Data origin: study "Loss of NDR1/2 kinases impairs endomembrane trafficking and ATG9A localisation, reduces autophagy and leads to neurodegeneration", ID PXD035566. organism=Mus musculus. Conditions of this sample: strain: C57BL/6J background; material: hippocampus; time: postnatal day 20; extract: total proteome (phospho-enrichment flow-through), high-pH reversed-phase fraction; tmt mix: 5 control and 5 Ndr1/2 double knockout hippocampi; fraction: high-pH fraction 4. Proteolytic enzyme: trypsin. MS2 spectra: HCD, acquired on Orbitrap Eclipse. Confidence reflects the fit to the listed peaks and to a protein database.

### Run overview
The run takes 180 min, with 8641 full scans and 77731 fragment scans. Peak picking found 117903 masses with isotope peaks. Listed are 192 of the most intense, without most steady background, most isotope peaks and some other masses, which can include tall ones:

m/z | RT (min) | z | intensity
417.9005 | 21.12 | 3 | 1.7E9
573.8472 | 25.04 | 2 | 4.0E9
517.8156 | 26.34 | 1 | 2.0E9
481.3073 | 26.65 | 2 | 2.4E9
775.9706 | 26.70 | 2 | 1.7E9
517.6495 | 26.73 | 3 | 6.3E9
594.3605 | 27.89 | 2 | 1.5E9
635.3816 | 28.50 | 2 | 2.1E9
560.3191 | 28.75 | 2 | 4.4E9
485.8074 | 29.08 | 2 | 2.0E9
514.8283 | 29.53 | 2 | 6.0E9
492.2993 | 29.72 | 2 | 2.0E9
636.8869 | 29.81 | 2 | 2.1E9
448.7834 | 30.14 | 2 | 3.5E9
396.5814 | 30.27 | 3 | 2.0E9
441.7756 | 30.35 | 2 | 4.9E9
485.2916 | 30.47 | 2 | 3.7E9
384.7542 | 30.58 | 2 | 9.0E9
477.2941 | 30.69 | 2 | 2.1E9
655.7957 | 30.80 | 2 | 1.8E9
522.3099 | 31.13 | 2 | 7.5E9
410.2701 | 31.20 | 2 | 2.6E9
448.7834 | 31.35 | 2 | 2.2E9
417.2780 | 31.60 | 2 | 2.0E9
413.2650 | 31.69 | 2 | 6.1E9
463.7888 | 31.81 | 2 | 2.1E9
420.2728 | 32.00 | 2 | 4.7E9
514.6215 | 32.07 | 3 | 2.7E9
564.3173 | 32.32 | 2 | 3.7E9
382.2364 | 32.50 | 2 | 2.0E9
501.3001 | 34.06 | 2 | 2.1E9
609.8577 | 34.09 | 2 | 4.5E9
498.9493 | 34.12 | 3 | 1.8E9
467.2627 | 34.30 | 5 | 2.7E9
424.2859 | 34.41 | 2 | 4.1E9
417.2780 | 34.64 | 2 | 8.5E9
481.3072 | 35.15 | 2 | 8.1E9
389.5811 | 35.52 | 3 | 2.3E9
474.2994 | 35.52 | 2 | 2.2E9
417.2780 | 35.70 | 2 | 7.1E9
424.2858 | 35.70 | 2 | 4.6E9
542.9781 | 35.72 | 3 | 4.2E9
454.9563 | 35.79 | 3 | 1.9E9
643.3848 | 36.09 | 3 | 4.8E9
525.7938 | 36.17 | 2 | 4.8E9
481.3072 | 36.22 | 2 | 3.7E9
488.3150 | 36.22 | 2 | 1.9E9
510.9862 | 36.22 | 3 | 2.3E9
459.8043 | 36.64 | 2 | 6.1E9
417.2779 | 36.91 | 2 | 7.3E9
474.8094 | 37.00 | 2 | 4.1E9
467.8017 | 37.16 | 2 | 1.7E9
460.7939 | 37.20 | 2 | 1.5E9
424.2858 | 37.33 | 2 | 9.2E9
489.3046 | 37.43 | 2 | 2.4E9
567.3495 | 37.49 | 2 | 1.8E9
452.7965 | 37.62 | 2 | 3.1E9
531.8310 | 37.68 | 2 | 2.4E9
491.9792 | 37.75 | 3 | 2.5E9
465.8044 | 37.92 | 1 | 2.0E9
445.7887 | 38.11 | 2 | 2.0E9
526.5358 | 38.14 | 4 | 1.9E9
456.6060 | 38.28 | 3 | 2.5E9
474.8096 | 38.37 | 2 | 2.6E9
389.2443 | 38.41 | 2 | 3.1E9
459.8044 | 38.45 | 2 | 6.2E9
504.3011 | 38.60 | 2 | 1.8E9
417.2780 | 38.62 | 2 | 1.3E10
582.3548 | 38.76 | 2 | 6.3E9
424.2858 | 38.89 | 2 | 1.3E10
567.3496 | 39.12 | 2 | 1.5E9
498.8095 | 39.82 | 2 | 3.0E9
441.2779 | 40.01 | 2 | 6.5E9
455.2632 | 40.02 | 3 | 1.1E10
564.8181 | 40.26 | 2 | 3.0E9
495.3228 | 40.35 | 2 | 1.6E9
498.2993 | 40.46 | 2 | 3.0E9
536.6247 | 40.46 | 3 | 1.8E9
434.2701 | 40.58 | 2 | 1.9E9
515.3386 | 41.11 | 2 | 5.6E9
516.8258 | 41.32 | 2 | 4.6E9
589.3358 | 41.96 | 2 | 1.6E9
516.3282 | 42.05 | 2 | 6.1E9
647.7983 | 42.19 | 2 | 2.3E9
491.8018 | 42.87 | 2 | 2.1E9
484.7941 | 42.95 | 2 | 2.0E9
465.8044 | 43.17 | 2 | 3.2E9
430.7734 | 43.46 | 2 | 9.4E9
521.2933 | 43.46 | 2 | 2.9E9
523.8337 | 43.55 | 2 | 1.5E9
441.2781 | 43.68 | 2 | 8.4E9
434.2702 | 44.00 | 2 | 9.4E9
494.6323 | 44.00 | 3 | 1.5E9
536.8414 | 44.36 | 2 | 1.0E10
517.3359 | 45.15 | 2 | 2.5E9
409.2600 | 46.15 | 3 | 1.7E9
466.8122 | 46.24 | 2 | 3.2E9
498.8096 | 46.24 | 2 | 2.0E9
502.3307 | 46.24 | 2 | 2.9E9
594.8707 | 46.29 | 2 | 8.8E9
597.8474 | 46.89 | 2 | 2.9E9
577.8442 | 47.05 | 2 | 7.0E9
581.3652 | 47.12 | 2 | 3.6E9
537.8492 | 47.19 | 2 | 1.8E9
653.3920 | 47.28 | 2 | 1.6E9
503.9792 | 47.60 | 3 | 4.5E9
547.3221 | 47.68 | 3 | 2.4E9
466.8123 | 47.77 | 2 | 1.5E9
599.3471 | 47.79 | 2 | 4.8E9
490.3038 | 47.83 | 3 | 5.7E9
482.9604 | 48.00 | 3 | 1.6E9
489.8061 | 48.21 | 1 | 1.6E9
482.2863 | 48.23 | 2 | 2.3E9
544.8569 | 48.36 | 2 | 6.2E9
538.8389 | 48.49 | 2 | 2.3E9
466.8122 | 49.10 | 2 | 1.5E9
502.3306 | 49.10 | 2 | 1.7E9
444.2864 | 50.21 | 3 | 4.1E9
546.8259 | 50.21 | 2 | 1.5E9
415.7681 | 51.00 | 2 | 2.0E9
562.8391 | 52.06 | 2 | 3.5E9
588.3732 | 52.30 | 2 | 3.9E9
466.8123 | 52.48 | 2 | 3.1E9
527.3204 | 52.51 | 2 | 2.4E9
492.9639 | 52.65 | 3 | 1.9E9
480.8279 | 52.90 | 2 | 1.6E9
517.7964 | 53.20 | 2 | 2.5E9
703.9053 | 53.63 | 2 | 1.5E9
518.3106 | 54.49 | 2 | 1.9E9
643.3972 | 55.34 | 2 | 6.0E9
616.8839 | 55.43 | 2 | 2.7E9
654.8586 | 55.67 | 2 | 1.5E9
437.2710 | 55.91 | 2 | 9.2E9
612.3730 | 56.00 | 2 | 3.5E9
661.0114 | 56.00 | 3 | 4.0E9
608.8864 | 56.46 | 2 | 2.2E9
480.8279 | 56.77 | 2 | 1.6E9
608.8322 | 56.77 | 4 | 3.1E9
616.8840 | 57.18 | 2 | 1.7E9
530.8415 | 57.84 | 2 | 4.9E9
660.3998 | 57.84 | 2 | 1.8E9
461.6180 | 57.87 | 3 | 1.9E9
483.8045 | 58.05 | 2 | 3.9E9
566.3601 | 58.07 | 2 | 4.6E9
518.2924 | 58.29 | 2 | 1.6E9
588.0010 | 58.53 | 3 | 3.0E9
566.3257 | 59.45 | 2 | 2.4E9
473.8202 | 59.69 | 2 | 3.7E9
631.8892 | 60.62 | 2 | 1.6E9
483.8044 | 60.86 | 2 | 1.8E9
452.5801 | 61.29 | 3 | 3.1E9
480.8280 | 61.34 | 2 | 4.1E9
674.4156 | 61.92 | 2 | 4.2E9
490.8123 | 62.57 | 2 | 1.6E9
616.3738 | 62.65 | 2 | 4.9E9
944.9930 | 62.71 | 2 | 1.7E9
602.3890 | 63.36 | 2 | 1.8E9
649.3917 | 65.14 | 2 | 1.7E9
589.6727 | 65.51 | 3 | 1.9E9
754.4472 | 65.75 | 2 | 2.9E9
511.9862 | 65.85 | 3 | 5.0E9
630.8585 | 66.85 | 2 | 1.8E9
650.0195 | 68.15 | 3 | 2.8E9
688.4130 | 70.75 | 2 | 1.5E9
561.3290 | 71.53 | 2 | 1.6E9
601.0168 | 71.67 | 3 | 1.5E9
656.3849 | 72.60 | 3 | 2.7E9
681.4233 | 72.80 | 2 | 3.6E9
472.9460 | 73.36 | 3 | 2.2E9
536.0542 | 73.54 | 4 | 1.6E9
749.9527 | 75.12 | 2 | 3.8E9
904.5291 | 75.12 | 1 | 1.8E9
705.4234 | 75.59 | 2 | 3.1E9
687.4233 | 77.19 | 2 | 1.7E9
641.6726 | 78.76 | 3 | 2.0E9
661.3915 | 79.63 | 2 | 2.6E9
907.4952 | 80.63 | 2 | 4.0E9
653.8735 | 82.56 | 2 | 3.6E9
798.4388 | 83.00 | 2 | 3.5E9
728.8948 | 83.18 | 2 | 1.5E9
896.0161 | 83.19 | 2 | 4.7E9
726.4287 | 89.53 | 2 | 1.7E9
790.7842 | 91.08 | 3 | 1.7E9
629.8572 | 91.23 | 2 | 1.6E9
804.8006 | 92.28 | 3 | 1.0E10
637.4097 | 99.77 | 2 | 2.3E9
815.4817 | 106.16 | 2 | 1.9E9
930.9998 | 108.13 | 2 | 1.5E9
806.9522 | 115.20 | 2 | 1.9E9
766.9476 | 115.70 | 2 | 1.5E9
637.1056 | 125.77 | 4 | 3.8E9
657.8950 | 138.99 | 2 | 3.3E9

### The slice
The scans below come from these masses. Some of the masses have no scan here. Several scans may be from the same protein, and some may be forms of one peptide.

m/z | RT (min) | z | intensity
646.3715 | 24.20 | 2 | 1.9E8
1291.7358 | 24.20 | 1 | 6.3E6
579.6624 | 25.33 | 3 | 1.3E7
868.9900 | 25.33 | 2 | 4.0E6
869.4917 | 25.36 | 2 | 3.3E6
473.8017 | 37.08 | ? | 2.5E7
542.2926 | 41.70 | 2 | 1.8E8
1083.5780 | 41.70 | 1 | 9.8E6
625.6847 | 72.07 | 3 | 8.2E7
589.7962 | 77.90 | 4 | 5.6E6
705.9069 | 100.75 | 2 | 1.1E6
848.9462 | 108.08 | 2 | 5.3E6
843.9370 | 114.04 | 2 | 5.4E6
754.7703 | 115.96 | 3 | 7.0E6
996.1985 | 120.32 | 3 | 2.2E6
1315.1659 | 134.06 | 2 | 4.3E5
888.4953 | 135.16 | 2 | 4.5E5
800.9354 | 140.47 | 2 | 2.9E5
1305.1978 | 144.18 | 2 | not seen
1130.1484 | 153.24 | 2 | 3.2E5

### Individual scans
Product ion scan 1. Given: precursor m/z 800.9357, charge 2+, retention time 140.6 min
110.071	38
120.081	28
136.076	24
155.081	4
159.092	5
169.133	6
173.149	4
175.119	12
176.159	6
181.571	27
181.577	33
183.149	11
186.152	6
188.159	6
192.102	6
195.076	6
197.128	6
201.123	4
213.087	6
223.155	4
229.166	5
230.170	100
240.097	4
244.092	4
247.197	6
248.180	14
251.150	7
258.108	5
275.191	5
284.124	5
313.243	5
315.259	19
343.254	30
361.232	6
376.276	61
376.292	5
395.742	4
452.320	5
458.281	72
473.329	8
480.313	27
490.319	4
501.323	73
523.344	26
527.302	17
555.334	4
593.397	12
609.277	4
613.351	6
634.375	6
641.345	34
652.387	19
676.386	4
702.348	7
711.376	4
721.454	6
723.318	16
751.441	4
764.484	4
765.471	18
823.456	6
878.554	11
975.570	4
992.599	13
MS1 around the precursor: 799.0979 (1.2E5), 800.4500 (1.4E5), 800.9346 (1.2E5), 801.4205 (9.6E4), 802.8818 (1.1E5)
Ranking: unknown

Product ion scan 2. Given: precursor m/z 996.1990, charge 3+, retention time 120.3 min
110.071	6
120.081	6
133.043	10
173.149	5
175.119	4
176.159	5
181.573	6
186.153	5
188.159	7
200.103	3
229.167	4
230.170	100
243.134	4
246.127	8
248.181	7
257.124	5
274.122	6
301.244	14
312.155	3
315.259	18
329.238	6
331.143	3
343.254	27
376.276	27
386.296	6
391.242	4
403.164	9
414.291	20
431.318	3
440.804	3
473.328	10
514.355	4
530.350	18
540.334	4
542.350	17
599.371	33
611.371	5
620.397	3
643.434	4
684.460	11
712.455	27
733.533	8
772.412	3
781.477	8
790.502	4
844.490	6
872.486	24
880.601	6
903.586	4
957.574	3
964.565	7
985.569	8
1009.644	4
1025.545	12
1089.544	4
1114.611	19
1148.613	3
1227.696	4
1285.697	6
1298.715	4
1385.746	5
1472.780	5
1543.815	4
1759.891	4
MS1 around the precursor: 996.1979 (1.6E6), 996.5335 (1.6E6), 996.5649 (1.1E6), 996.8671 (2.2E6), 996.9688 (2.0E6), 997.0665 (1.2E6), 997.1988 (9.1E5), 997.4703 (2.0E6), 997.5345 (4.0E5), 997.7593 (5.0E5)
Ranking:
* (+229.16)-LAQGIC(+57.02)LELSEASSC(+57.02)EEFK(+229.16)K(+229.16) | confident
Fragment ions: 120.081 = immonium F; 133.043 = immonium C(cam); 200.103 = int. AQ; 230.170 = cleaved tag; 243.134 = int. LE; 246.127 = int. IC(+57.02)-CO; 257.124 = int. AQG; 274.122 = int. IC(+57.02); 315.259 = a1; 331.143 = int. GIC(+57.02); 343.254 = b1; 376.276 = y1; 386.296 = a2; 403.164 = int. C(+57.02)LE; 414.291 = b2; 440.804 = y3++; 514.355 = a3; 542.350 = b3; 599.371 = b4; 684.460 = a5; 712.455 = b5; 733.533 = y2; 772.412 = y9++; 844.490 = a6; 872.486 = b6; 880.601 = y3; 957.574 = a7; 985.569 = b7; 1009.644 = y4; 1114.611 = b8; 1227.696 = b9; 1298.715 = y6; 1385.746 = y7; 1472.780 = y8; 1543.815 = y9; 1759.891 = y11

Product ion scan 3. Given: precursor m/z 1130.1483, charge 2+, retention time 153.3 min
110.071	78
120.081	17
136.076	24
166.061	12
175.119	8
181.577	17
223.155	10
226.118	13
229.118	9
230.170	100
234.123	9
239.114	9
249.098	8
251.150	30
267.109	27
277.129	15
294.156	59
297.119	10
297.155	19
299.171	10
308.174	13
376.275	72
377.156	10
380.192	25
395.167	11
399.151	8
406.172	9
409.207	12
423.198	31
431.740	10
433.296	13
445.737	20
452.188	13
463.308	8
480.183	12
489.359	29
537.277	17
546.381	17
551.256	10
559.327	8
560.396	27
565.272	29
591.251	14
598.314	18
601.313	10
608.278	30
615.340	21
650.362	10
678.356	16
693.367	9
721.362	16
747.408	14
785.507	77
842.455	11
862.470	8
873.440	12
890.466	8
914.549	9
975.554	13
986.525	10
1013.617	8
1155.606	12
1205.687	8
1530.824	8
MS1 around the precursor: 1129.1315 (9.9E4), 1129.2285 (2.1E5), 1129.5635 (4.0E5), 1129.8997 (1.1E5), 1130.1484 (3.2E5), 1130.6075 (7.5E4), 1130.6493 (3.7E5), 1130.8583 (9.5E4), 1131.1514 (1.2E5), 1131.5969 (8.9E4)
Ranking:
* (+229.16)-GGEGALQVLPPLVDVIPEAR | possible
Fragment ions: 175.119 = y1; 230.170 = cleaved tag; 601.313 = b5; 842.455 = b7; 1205.687 = y11

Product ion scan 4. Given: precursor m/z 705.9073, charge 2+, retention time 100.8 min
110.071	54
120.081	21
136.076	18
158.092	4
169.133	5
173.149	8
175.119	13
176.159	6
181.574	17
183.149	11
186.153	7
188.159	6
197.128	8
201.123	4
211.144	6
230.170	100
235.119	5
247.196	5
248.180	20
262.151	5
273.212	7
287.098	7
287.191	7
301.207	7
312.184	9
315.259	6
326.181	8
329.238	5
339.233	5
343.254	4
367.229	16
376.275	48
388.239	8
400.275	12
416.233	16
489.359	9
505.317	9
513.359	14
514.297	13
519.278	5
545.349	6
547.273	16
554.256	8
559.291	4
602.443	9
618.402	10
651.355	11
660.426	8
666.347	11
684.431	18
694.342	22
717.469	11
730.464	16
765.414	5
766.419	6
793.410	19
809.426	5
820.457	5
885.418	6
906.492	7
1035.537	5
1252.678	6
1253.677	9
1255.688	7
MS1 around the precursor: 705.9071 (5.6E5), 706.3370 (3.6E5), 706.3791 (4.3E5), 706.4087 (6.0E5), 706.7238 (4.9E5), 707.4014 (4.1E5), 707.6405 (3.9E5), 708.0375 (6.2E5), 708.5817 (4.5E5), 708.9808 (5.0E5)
Ranking:
* (+229.16)-GEMFVLEK(+229.16) | confident
Fragment ions: 120.081 = immonium F; 230.170 = cleaved tag; 287.191 = b1; 376.275 = y1; 388.239 = a2; 416.233 = b2; 505.317 = y2; 519.278 = a3; 547.273 = b3; 618.402 = y3; 666.347 = a4; 694.342 = b4; 717.469 = y4; 765.414 = a5; 793.410 = b5; 906.492 = b6; 1035.537 = b7

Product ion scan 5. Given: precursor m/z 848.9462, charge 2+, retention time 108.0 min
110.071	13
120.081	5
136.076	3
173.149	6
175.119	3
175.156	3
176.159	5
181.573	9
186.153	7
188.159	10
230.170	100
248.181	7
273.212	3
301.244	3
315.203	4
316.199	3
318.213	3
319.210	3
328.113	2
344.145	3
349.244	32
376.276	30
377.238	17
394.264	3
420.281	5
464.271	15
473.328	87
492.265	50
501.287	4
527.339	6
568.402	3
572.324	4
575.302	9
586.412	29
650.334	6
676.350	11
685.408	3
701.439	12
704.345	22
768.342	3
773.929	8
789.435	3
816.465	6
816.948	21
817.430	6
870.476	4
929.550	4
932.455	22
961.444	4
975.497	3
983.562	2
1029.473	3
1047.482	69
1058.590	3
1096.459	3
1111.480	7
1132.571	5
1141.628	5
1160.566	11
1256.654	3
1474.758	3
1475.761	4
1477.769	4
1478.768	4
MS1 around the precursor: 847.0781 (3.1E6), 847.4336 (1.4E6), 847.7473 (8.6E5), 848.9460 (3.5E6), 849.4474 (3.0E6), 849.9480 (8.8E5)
Ranking:
* (+229.16)-FDM(+15.99)ELDDLPK(+229.16) | confident
Fragment ions: 120.081 = immonium F; 230.170 = cleaved tag; 344.145 = int. LDD; 349.244 = a1; 376.276 = y1; 377.238 = b1; 464.271 = a2; 473.328 = y2; 492.265 = b2; 568.402 = y3-H2O; 575.302 = b3-CH4SO; 586.412 = y3; 701.439 = y4; 704.345 = b4-CH4SO; 768.342 = b4; 816.465 = y5; 816.948 = p-CH4SO++; 817.430 = b5-CH4SO; 929.550 = y6; 932.455 = b6-CH4SO; 1047.482 = b7-CH4SO; 1058.590 = y7; 1111.480 = b7; 1141.628 = y8-CH4SO; 1160.566 = b8-CH4SO; 1256.654 = y9-CH4SO

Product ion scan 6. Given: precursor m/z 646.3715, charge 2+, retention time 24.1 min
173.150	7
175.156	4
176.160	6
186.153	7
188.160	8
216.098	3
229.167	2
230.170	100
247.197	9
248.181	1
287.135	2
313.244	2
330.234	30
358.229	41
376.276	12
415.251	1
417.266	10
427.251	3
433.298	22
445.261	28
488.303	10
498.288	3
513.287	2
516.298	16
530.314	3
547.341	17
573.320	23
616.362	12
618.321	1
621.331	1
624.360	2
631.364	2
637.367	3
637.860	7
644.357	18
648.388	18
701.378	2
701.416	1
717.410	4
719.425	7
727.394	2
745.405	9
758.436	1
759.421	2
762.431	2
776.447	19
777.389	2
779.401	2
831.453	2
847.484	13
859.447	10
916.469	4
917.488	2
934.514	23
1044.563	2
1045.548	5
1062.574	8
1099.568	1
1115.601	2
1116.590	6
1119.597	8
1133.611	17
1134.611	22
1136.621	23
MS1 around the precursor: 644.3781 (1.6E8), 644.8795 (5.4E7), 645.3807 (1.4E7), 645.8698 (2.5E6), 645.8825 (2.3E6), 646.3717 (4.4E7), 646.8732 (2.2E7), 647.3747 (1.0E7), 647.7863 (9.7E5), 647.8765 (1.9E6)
Ranking:
* (+229.16)-QSAGATNGK(+229.16) | confident
Fragment ions: 216.098 = int. TN; 230.170 = cleaved tag; 287.135 = int. ATN; 330.234 = a1; 358.229 = b1; 376.276 = y1; 417.266 = a2; 427.251 = b2-H2O; 433.298 = y2; 445.261 = b2; 488.303 = a3; 498.288 = b3-H2O; 516.298 = b3; 530.314 = y3-NH3; 547.341 = y3; 573.320 = b4; 616.362 = a5; 631.364 = y4-NH3; 637.367 = p-H2O++; 637.860 = p-NH3++; 644.357 = b5; 648.388 = y4; 701.416 = y5-H2O; 717.410 = a6; 719.425 = y5; 727.394 = b6-H2O; 745.405 = b6; 758.436 = y6-H2O; 759.421 = y6-NH3; 776.447 = y6; 831.453 = a7; 847.484 = y7; 859.447 = b7; 916.469 = b8; 917.488 = y8-NH3; 934.514 = y8

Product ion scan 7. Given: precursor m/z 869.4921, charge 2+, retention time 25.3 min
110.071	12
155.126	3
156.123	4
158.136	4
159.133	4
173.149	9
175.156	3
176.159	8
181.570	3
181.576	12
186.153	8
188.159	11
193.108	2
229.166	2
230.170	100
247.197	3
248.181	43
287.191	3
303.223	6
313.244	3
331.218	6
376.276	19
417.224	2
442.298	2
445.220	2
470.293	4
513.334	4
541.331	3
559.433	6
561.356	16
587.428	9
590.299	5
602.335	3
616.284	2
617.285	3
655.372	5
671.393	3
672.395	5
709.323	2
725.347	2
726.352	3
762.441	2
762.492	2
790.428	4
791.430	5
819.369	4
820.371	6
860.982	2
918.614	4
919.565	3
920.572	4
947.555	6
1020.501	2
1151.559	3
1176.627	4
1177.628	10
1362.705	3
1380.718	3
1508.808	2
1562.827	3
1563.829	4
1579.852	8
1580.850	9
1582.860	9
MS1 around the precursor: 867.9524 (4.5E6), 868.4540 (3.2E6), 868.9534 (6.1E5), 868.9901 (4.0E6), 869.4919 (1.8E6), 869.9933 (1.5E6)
Ranking:
* (+229.16)-TSGDNDGQK(+229.16)K(+229.16) via the M+1 peak | likely
Fragment ions: 230.170 = cleaved tag; 303.223 = a1; 331.218 = b1; 376.276 = y1; 590.299 = b4; 819.369 = b6; 820.371 = b6 13C; 918.614 = y4

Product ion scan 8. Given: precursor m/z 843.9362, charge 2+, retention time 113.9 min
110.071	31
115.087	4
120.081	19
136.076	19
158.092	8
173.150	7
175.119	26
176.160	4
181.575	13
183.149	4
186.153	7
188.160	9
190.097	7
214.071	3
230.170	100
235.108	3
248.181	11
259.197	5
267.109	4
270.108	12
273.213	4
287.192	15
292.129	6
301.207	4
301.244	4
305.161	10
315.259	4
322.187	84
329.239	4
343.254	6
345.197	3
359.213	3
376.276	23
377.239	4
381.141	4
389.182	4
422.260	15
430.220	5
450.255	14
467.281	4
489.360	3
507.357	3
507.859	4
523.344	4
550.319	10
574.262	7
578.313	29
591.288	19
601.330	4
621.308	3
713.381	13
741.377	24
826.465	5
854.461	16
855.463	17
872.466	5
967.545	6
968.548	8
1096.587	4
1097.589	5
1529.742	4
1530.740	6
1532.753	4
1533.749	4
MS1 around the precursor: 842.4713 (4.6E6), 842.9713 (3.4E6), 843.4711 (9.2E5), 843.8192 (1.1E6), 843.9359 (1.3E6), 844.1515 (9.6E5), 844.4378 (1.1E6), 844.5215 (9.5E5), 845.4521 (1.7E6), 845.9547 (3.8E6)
Ranking:
* (+229.16)-GYQYLLEPGDFR | confident
Fragment ions: 120.081 = immonium F; 136.076 = immonium Y; 158.092 = y1-NH3; 175.119 = y1; 230.170 = cleaved tag; 259.197 = a1; 270.108 = int. PGD; 287.192 = b1; 292.129 = int. YQ; 305.161 = y2-NH3; 322.187 = y2; 422.260 = a2; 450.255 = b2; 550.319 = a3; 574.262 = y5-NH3; 578.313 = b3; 591.288 = y5; 713.381 = a4; 741.377 = b4; 826.465 = a5; 854.461 = b5; 855.463 = b5 13C; 967.545 = b6; 1096.587 = b7; 1097.589 = b7 13C

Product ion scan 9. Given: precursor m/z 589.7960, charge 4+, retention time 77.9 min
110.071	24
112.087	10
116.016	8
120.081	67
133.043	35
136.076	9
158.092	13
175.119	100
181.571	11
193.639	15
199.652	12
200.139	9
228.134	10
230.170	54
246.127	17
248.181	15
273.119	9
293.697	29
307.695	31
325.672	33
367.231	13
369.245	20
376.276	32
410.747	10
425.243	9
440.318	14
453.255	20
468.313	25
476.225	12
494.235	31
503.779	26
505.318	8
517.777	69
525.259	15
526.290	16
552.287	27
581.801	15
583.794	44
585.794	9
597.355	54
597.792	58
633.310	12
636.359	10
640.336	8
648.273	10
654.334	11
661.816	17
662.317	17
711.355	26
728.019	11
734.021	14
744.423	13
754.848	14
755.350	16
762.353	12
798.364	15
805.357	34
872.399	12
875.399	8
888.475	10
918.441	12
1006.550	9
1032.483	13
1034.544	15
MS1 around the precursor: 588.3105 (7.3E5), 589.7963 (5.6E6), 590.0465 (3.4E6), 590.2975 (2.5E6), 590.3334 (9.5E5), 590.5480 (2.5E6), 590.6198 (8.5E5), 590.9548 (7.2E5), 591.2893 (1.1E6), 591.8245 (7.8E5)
Ranking:
* (+229.16)-RVEFSGEC(+57.02)LNLGDRGFDR | confident
Fragment ions: 112.087 = immonium R-NH3; 120.081 = immonium F; 133.043 = immonium C(cam); 158.092 = y1-NH3; 175.119 = y1; 193.639 = b1++; 200.139 = int. LN-CO; 228.134 = int. LN; 230.170 = cleaved tag; 273.119 = y2-NH3; 307.695 = b3++; 325.672 = y5++; 453.255 = b6++; 468.313 = b2-NH3; 476.225 = y4-H2O; 494.235 = y4; 517.777 = b7++; 525.259 = y9++; 581.801 = y10++; 597.355 = b3-NH3; 597.792 = b8++; 633.310 = y5-NH3; 654.334 = b9++; 661.816 = y11++; 662.317 = y11++ 13C; 711.355 = b10++; 728.019 = b17+++; 744.423 = b4-NH3; 754.848 = y13++; 755.350 = y13++ 13C; 798.364 = y14++; 805.357 = y7-NH3; 888.475 = b6-NH3; 918.441 = y8-NH3; 1006.550 = a7; 1032.483 = y9-NH3; 1034.544 = b7

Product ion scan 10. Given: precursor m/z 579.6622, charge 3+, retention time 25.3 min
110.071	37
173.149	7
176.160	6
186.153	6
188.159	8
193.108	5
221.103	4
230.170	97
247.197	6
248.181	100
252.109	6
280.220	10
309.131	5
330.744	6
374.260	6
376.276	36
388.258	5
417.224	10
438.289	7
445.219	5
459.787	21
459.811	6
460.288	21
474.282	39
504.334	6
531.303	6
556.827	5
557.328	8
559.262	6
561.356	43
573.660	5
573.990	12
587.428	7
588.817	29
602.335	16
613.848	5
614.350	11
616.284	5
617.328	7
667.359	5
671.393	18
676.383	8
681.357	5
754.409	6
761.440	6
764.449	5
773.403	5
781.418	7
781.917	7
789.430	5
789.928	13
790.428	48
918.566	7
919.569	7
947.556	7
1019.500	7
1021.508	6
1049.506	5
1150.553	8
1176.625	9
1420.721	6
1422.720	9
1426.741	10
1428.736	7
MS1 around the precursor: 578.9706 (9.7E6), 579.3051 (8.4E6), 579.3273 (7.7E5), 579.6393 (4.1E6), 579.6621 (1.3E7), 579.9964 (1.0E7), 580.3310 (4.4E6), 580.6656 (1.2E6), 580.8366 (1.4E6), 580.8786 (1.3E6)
Ranking:
* (+229.16)-K(+229.16)TSGDNDGQK(+229.16) | confident
Fragment ions: 230.170 = cleaved tag; 376.276 = y1; 388.258 = b3++; 474.282 = b5++; 504.334 = y2; 531.303 = b6++; 561.356 = y3; 573.660 = p-H2O+++; 573.990 = p-NH3+++; 587.428 = b1; 588.817 = b7++; 617.328 = b8++; 676.383 = y4; 681.357 = b9++; 773.403 = y5-NH3; 790.428 = y5; 947.556 = b5; 1049.506 = y8; 1150.553 = y9; 1176.625 = b7

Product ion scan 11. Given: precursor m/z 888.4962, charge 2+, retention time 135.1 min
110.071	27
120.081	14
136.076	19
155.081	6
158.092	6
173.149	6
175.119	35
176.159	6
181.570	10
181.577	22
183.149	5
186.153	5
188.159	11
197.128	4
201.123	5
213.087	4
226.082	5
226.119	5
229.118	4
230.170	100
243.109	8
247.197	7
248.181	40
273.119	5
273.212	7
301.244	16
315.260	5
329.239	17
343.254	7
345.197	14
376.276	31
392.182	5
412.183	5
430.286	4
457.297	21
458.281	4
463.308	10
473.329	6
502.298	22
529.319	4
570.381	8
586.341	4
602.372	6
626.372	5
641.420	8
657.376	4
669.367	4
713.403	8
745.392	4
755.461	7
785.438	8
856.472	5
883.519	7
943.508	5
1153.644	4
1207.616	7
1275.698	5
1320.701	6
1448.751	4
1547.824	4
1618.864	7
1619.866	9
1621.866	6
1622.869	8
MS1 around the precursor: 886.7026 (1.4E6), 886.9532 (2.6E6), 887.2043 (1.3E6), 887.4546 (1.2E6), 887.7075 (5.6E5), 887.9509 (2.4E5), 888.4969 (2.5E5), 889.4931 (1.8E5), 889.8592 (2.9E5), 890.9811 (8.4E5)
Ranking:
* (+229.16)-VQLANQIYDLVDR | confident
Fragment ions: 136.076 = immonium Y; 158.092 = y1-NH3; 175.119 = y1; 230.170 = cleaved tag; 273.119 = y2-NH3; 301.244 = a1; 329.239 = b1; 392.182 = int. IYD; 457.297 = b2; 502.298 = y4; 570.381 = b3; 641.420 = b4; 755.461 = b5; 883.519 = b6

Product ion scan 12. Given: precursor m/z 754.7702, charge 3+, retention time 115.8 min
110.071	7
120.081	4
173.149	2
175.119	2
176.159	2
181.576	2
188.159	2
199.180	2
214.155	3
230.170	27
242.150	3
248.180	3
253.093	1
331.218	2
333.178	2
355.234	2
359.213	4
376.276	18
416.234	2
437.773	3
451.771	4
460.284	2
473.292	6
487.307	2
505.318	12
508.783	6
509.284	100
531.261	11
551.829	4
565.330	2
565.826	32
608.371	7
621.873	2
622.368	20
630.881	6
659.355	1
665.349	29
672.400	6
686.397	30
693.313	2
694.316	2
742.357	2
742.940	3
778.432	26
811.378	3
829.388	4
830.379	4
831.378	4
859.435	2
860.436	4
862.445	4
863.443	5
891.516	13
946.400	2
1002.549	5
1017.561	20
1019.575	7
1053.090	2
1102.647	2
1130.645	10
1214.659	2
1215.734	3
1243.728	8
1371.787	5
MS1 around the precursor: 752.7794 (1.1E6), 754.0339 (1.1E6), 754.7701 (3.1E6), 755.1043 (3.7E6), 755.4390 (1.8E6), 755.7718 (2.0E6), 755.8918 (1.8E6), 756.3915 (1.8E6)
Ranking:
* (+229.16)-EK(+229.16)GEDLIQILC(+57.02)EK(+229.16) | confident
Fragment ions: 214.155 = int. IQ-CO; 230.170 = cleaved tag; 242.150 = int. IQ; 331.218 = a1; 333.178 = y3++; 355.234 = int. LIQ; 359.213 = b1; 376.276 = y1; 451.771 = b4++; 487.307 = y2-H2O; 505.318 = y2; 509.284 = b5++; 565.826 = b6++; 622.368 = b7++; 659.355 = int. K(+229.16)GED; 665.349 = y3; 686.397 = b8++; 742.940 = b9++; 778.432 = y4; 891.516 = y5; 1002.549 = y6-NH3; 1017.561 = b5; 1019.575 = y6; 1102.647 = a6; 1130.645 = b6; 1215.734 = a7; 1243.728 = b7; 1371.787 = b8
Probably mixed in: (+229.16)-ADDPNSIFLIDHAWTC(+57.02)R (3+, m/z 754.04): 175.119 = y1; 416.234 = b2; 531.261 = b3; 693.313 = y5; 742.357 = b5; 829.388 = b6

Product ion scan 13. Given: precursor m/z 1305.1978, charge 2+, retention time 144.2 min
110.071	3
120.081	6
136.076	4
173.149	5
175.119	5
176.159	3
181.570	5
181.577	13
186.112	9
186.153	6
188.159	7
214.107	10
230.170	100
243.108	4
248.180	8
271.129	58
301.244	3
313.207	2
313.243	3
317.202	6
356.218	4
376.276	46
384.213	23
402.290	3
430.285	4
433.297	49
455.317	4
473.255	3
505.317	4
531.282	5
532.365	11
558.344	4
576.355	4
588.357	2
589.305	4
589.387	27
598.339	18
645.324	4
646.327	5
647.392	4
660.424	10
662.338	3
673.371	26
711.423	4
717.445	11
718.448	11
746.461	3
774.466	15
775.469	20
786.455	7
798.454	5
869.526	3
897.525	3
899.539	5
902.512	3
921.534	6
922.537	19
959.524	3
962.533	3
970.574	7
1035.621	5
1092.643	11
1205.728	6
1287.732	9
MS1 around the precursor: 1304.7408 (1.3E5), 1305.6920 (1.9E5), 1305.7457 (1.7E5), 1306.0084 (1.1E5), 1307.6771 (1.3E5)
Ranking:
* (+229.16)-M(+15.99)GIDISVLM(+15.99)GANIASEVAAEK(+229.16) | probable
Fragment ions: 230.170 = cleaved tag; 376.276 = y1; 505.317 = y2; 558.344 = y3-H2O; 576.355 = y3; 598.339 = b4-CH4SO; 647.392 = y4; 662.338 = b4; 711.423 = b5-CH4SO; 746.461 = y5; 798.454 = b6-CH4SO; 897.525 = b7-CH4SO; 962.533 = y7

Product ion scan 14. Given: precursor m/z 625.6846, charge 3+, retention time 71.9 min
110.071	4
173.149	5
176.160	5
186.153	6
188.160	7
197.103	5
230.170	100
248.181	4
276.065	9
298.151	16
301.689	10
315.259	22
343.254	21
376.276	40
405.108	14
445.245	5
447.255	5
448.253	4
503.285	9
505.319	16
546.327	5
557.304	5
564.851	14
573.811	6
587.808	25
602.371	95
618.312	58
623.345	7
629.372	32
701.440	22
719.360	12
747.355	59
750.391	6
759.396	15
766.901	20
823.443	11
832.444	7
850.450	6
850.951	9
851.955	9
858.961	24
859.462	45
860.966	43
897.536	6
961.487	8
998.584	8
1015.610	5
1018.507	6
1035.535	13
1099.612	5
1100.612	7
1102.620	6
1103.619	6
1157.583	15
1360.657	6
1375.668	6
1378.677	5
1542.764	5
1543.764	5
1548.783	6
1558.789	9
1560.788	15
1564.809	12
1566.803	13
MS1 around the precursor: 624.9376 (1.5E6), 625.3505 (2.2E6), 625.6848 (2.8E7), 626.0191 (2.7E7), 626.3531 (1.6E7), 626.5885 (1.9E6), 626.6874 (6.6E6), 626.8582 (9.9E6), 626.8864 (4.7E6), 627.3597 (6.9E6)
Ranking:
* (+229.16)-IC(+57.02)DEITGRVPEK(+229.16) | confident
Fragment ions: 230.170 = cleaved tag; 276.065 = int. C(+57.02)D; 301.689 = y3++; 315.259 = a1; 343.254 = b1; 376.276 = y1; 405.108 = int. C(+57.02)DE; 503.285 = b2; 505.319 = y2; 564.851 = y8++; 587.808 = b8++; 602.371 = y3; 618.312 = b3; 629.372 = y9++; 701.440 = y4; 719.360 = a4; 747.355 = b4; 750.391 = b11++; 766.901 = y11++; 897.536 = y6-NH3; 961.487 = b6; 998.584 = y7-NH3; 1015.610 = y7; 1018.507 = b7; 1157.583 = b8-NH3

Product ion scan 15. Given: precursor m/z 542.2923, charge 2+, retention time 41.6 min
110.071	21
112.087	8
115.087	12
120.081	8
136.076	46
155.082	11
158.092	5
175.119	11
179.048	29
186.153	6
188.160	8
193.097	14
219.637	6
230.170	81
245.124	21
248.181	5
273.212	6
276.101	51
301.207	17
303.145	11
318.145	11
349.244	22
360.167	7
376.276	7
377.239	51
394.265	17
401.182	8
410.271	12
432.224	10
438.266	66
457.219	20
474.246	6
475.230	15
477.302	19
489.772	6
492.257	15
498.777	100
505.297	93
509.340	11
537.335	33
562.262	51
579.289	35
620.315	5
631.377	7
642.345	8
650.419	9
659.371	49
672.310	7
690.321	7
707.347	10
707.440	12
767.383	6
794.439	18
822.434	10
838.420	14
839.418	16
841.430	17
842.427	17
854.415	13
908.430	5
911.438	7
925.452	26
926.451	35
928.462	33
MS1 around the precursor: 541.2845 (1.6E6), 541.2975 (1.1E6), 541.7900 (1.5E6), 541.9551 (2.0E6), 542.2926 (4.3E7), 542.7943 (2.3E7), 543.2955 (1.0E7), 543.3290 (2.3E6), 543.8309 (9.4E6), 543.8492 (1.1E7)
Ranking:
* (+229.16)-FQPGYRS | confident
Fragment ions: 112.087 = immonium R-NH3; 120.081 = immonium F; 136.076 = immonium Y; 230.170 = cleaved tag; 245.124 = y2-NH3; 318.145 = int. PGY; 349.244 = a1; 377.239 = b1; 474.246 = int. PGYR; 477.302 = a2; 489.772 = b6++; 505.297 = b2; 562.262 = y5-NH3; 579.289 = y5; 631.377 = a4; 642.345 = b4-NH3; 659.371 = b4; 690.321 = y6-NH3; 707.347 = y6; 794.439 = a5; 822.434 = b5

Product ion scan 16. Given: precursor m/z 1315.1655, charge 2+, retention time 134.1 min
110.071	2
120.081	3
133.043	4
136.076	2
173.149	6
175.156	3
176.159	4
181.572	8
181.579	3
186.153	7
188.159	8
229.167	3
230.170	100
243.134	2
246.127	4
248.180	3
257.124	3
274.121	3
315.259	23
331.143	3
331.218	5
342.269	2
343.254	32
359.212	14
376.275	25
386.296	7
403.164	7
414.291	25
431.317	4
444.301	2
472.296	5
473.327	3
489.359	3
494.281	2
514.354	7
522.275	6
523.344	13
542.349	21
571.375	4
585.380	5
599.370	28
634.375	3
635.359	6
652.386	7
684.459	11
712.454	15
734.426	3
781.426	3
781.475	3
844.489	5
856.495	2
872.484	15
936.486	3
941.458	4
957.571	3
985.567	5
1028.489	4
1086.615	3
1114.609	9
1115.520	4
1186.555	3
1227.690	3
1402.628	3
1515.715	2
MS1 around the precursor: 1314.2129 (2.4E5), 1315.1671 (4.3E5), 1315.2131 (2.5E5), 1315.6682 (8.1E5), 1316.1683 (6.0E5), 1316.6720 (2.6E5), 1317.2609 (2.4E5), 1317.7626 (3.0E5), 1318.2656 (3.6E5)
Against scan 2, this peptide measures about 357.26 Da lighter. Recurring here: that scan's b3, b4, b5, b6, b7, b8, b9 and y1. Moved by the same mass: scan 2's y3 to 523.344 (y2 here), y4 to 652.386 (y3 here), y6 to 941.458 (y5 here), y7 to 1028.489 (y6 here), y8 to 1115.520 (y7 here).
Ranking:
* (+229.16)-LAQGIC(+57.02)LELSEASSC(+57.02)EEFK(+229.16) | confident
Fragment ions: 120.081 = immonium F; 133.043 = immonium C(cam); 230.170 = cleaved tag; 243.134 = int. LE; 246.127 = int. IC(+57.02)-CO; 257.124 = int. AQG; 274.121 = int. IC(+57.02); 315.259 = a1; 331.143 = int. GIC(+57.02); 343.254 = b1; 376.275 = y1; 386.296 = a2; 403.164 = int. C(+57.02)LE; 414.291 = b2; 514.354 = a3; 523.344 = y2; 542.349 = b3; 571.375 = a4; 599.370 = b4; 634.375 = y3-H2O; 635.359 = y3-NH3; 652.386 = y3; 684.459 = a5; 712.454 = b5; 781.426 = y4; 844.489 = a6; 872.484 = b6; 941.458 = y5; 957.571 = a7; 985.567 = b7; 1028.489 = y6; 1086.615 = a8; 1114.609 = b8; 1115.520 = y7; 1186.555 = y8; 1227.690 = b9; 1402.628 = y10; 1515.715 = y11

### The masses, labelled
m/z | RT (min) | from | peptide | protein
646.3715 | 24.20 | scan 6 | (+229.16)-QSAGATNGK(+229.16) | Pcp4
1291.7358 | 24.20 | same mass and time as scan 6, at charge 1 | (+229.16)-QSAGATNGK(+229.16) | Pcp4
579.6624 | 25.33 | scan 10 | (+229.16)-K(+229.16)TSGDNDGQK(+229.16) | Pcp4
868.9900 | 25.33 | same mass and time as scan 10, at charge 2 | (+229.16)-K(+229.16)TSGDNDGQK(+229.16) | Pcp4
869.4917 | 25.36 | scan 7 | (+229.16)-TSGDNDGQK(+229.16)K(+229.16) via the M+1 peak (uncertain) | Pcp4, if the peptide is right
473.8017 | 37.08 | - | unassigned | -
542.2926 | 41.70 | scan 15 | (+229.16)-FQPGYRS | Mapk1
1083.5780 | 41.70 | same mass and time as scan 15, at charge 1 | (+229.16)-FQPGYRS | Mapk1
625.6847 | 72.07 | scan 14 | (+229.16)-IC(+57.02)DEITGRVPEK(+229.16) | Gpd1l
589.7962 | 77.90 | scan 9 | (+229.16)-RVEFSGEC(+57.02)LNLGDRGFDR | Crybb1
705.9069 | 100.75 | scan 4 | (+229.16)-GEMFVLEK(+229.16) | Crybb1
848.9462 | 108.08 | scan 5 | (+229.16)-FDM(+15.99)ELDDLPK(+229.16) | Mapk1 (or a close relative)
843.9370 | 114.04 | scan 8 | (+229.16)-GYQYLLEPGDFR | Crybb1
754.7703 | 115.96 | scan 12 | (+229.16)-EK(+229.16)GEDLIQILC(+57.02)EK(+229.16) | Cd34
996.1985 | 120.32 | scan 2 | (+229.16)-LAQGIC(+57.02)LELSEASSC(+57.02)EEFK(+229.16)K(+229.16) | Cd34
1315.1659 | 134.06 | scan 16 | (+229.16)-LAQGIC(+57.02)LELSEASSC(+57.02)EEFK(+229.16) | Cd34
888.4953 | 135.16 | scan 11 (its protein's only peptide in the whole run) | (+229.16)-VQLANQIYDLVDR | Ing3 (rests on one peptide)
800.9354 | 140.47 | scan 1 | unassigned | -
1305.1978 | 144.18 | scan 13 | (+229.16)-M(+15.99)GIDISVLM(+15.99)GANIASEVAAEK(+229.16) | Gpd1l
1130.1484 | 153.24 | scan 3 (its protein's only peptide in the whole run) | (+229.16)-GGEGALQVLPPLVDVIPEAR (uncertain) | Ift56, if the peptide is right (rests on one peptide)

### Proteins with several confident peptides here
- Scans 2, 12 and 16: 3 peptides of Hematopoietic progenitor cell antigen CD34 (Cd34, Q64314). These scans cover residues 182-214 of its 382 residues.
- Scans 4, 8 and 9: 3 peptides of Beta-crystallin B1 (Crybb1, Q9WVJ5). These scans cover residues 71-88, 109-116 and 201-212 of its 250 residues.
- Scans 5 and 15: 2 peptides of Mitogen-activated protein kinase 1 (Mapk1, P63085). These scans cover residues 329-338 and 352-358 of its 358 residues. 1 of the peptides could also come from a close relative.
- Scans 6 and 10: 2 peptides of Calmodulin regulator protein PCP4 (Pcp4, P63054). These scans cover residues 5-13 and 15-24 of its 62 residues. Scan 7 may belong here too.
- Scans 13 and 14: 2 peptides of Glycerol-3-phosphate dehydrogenase 1-like protein (Gpd1l, Q3ULJ0). These scans cover residues 103-114 and 142-162 of its 351 residues.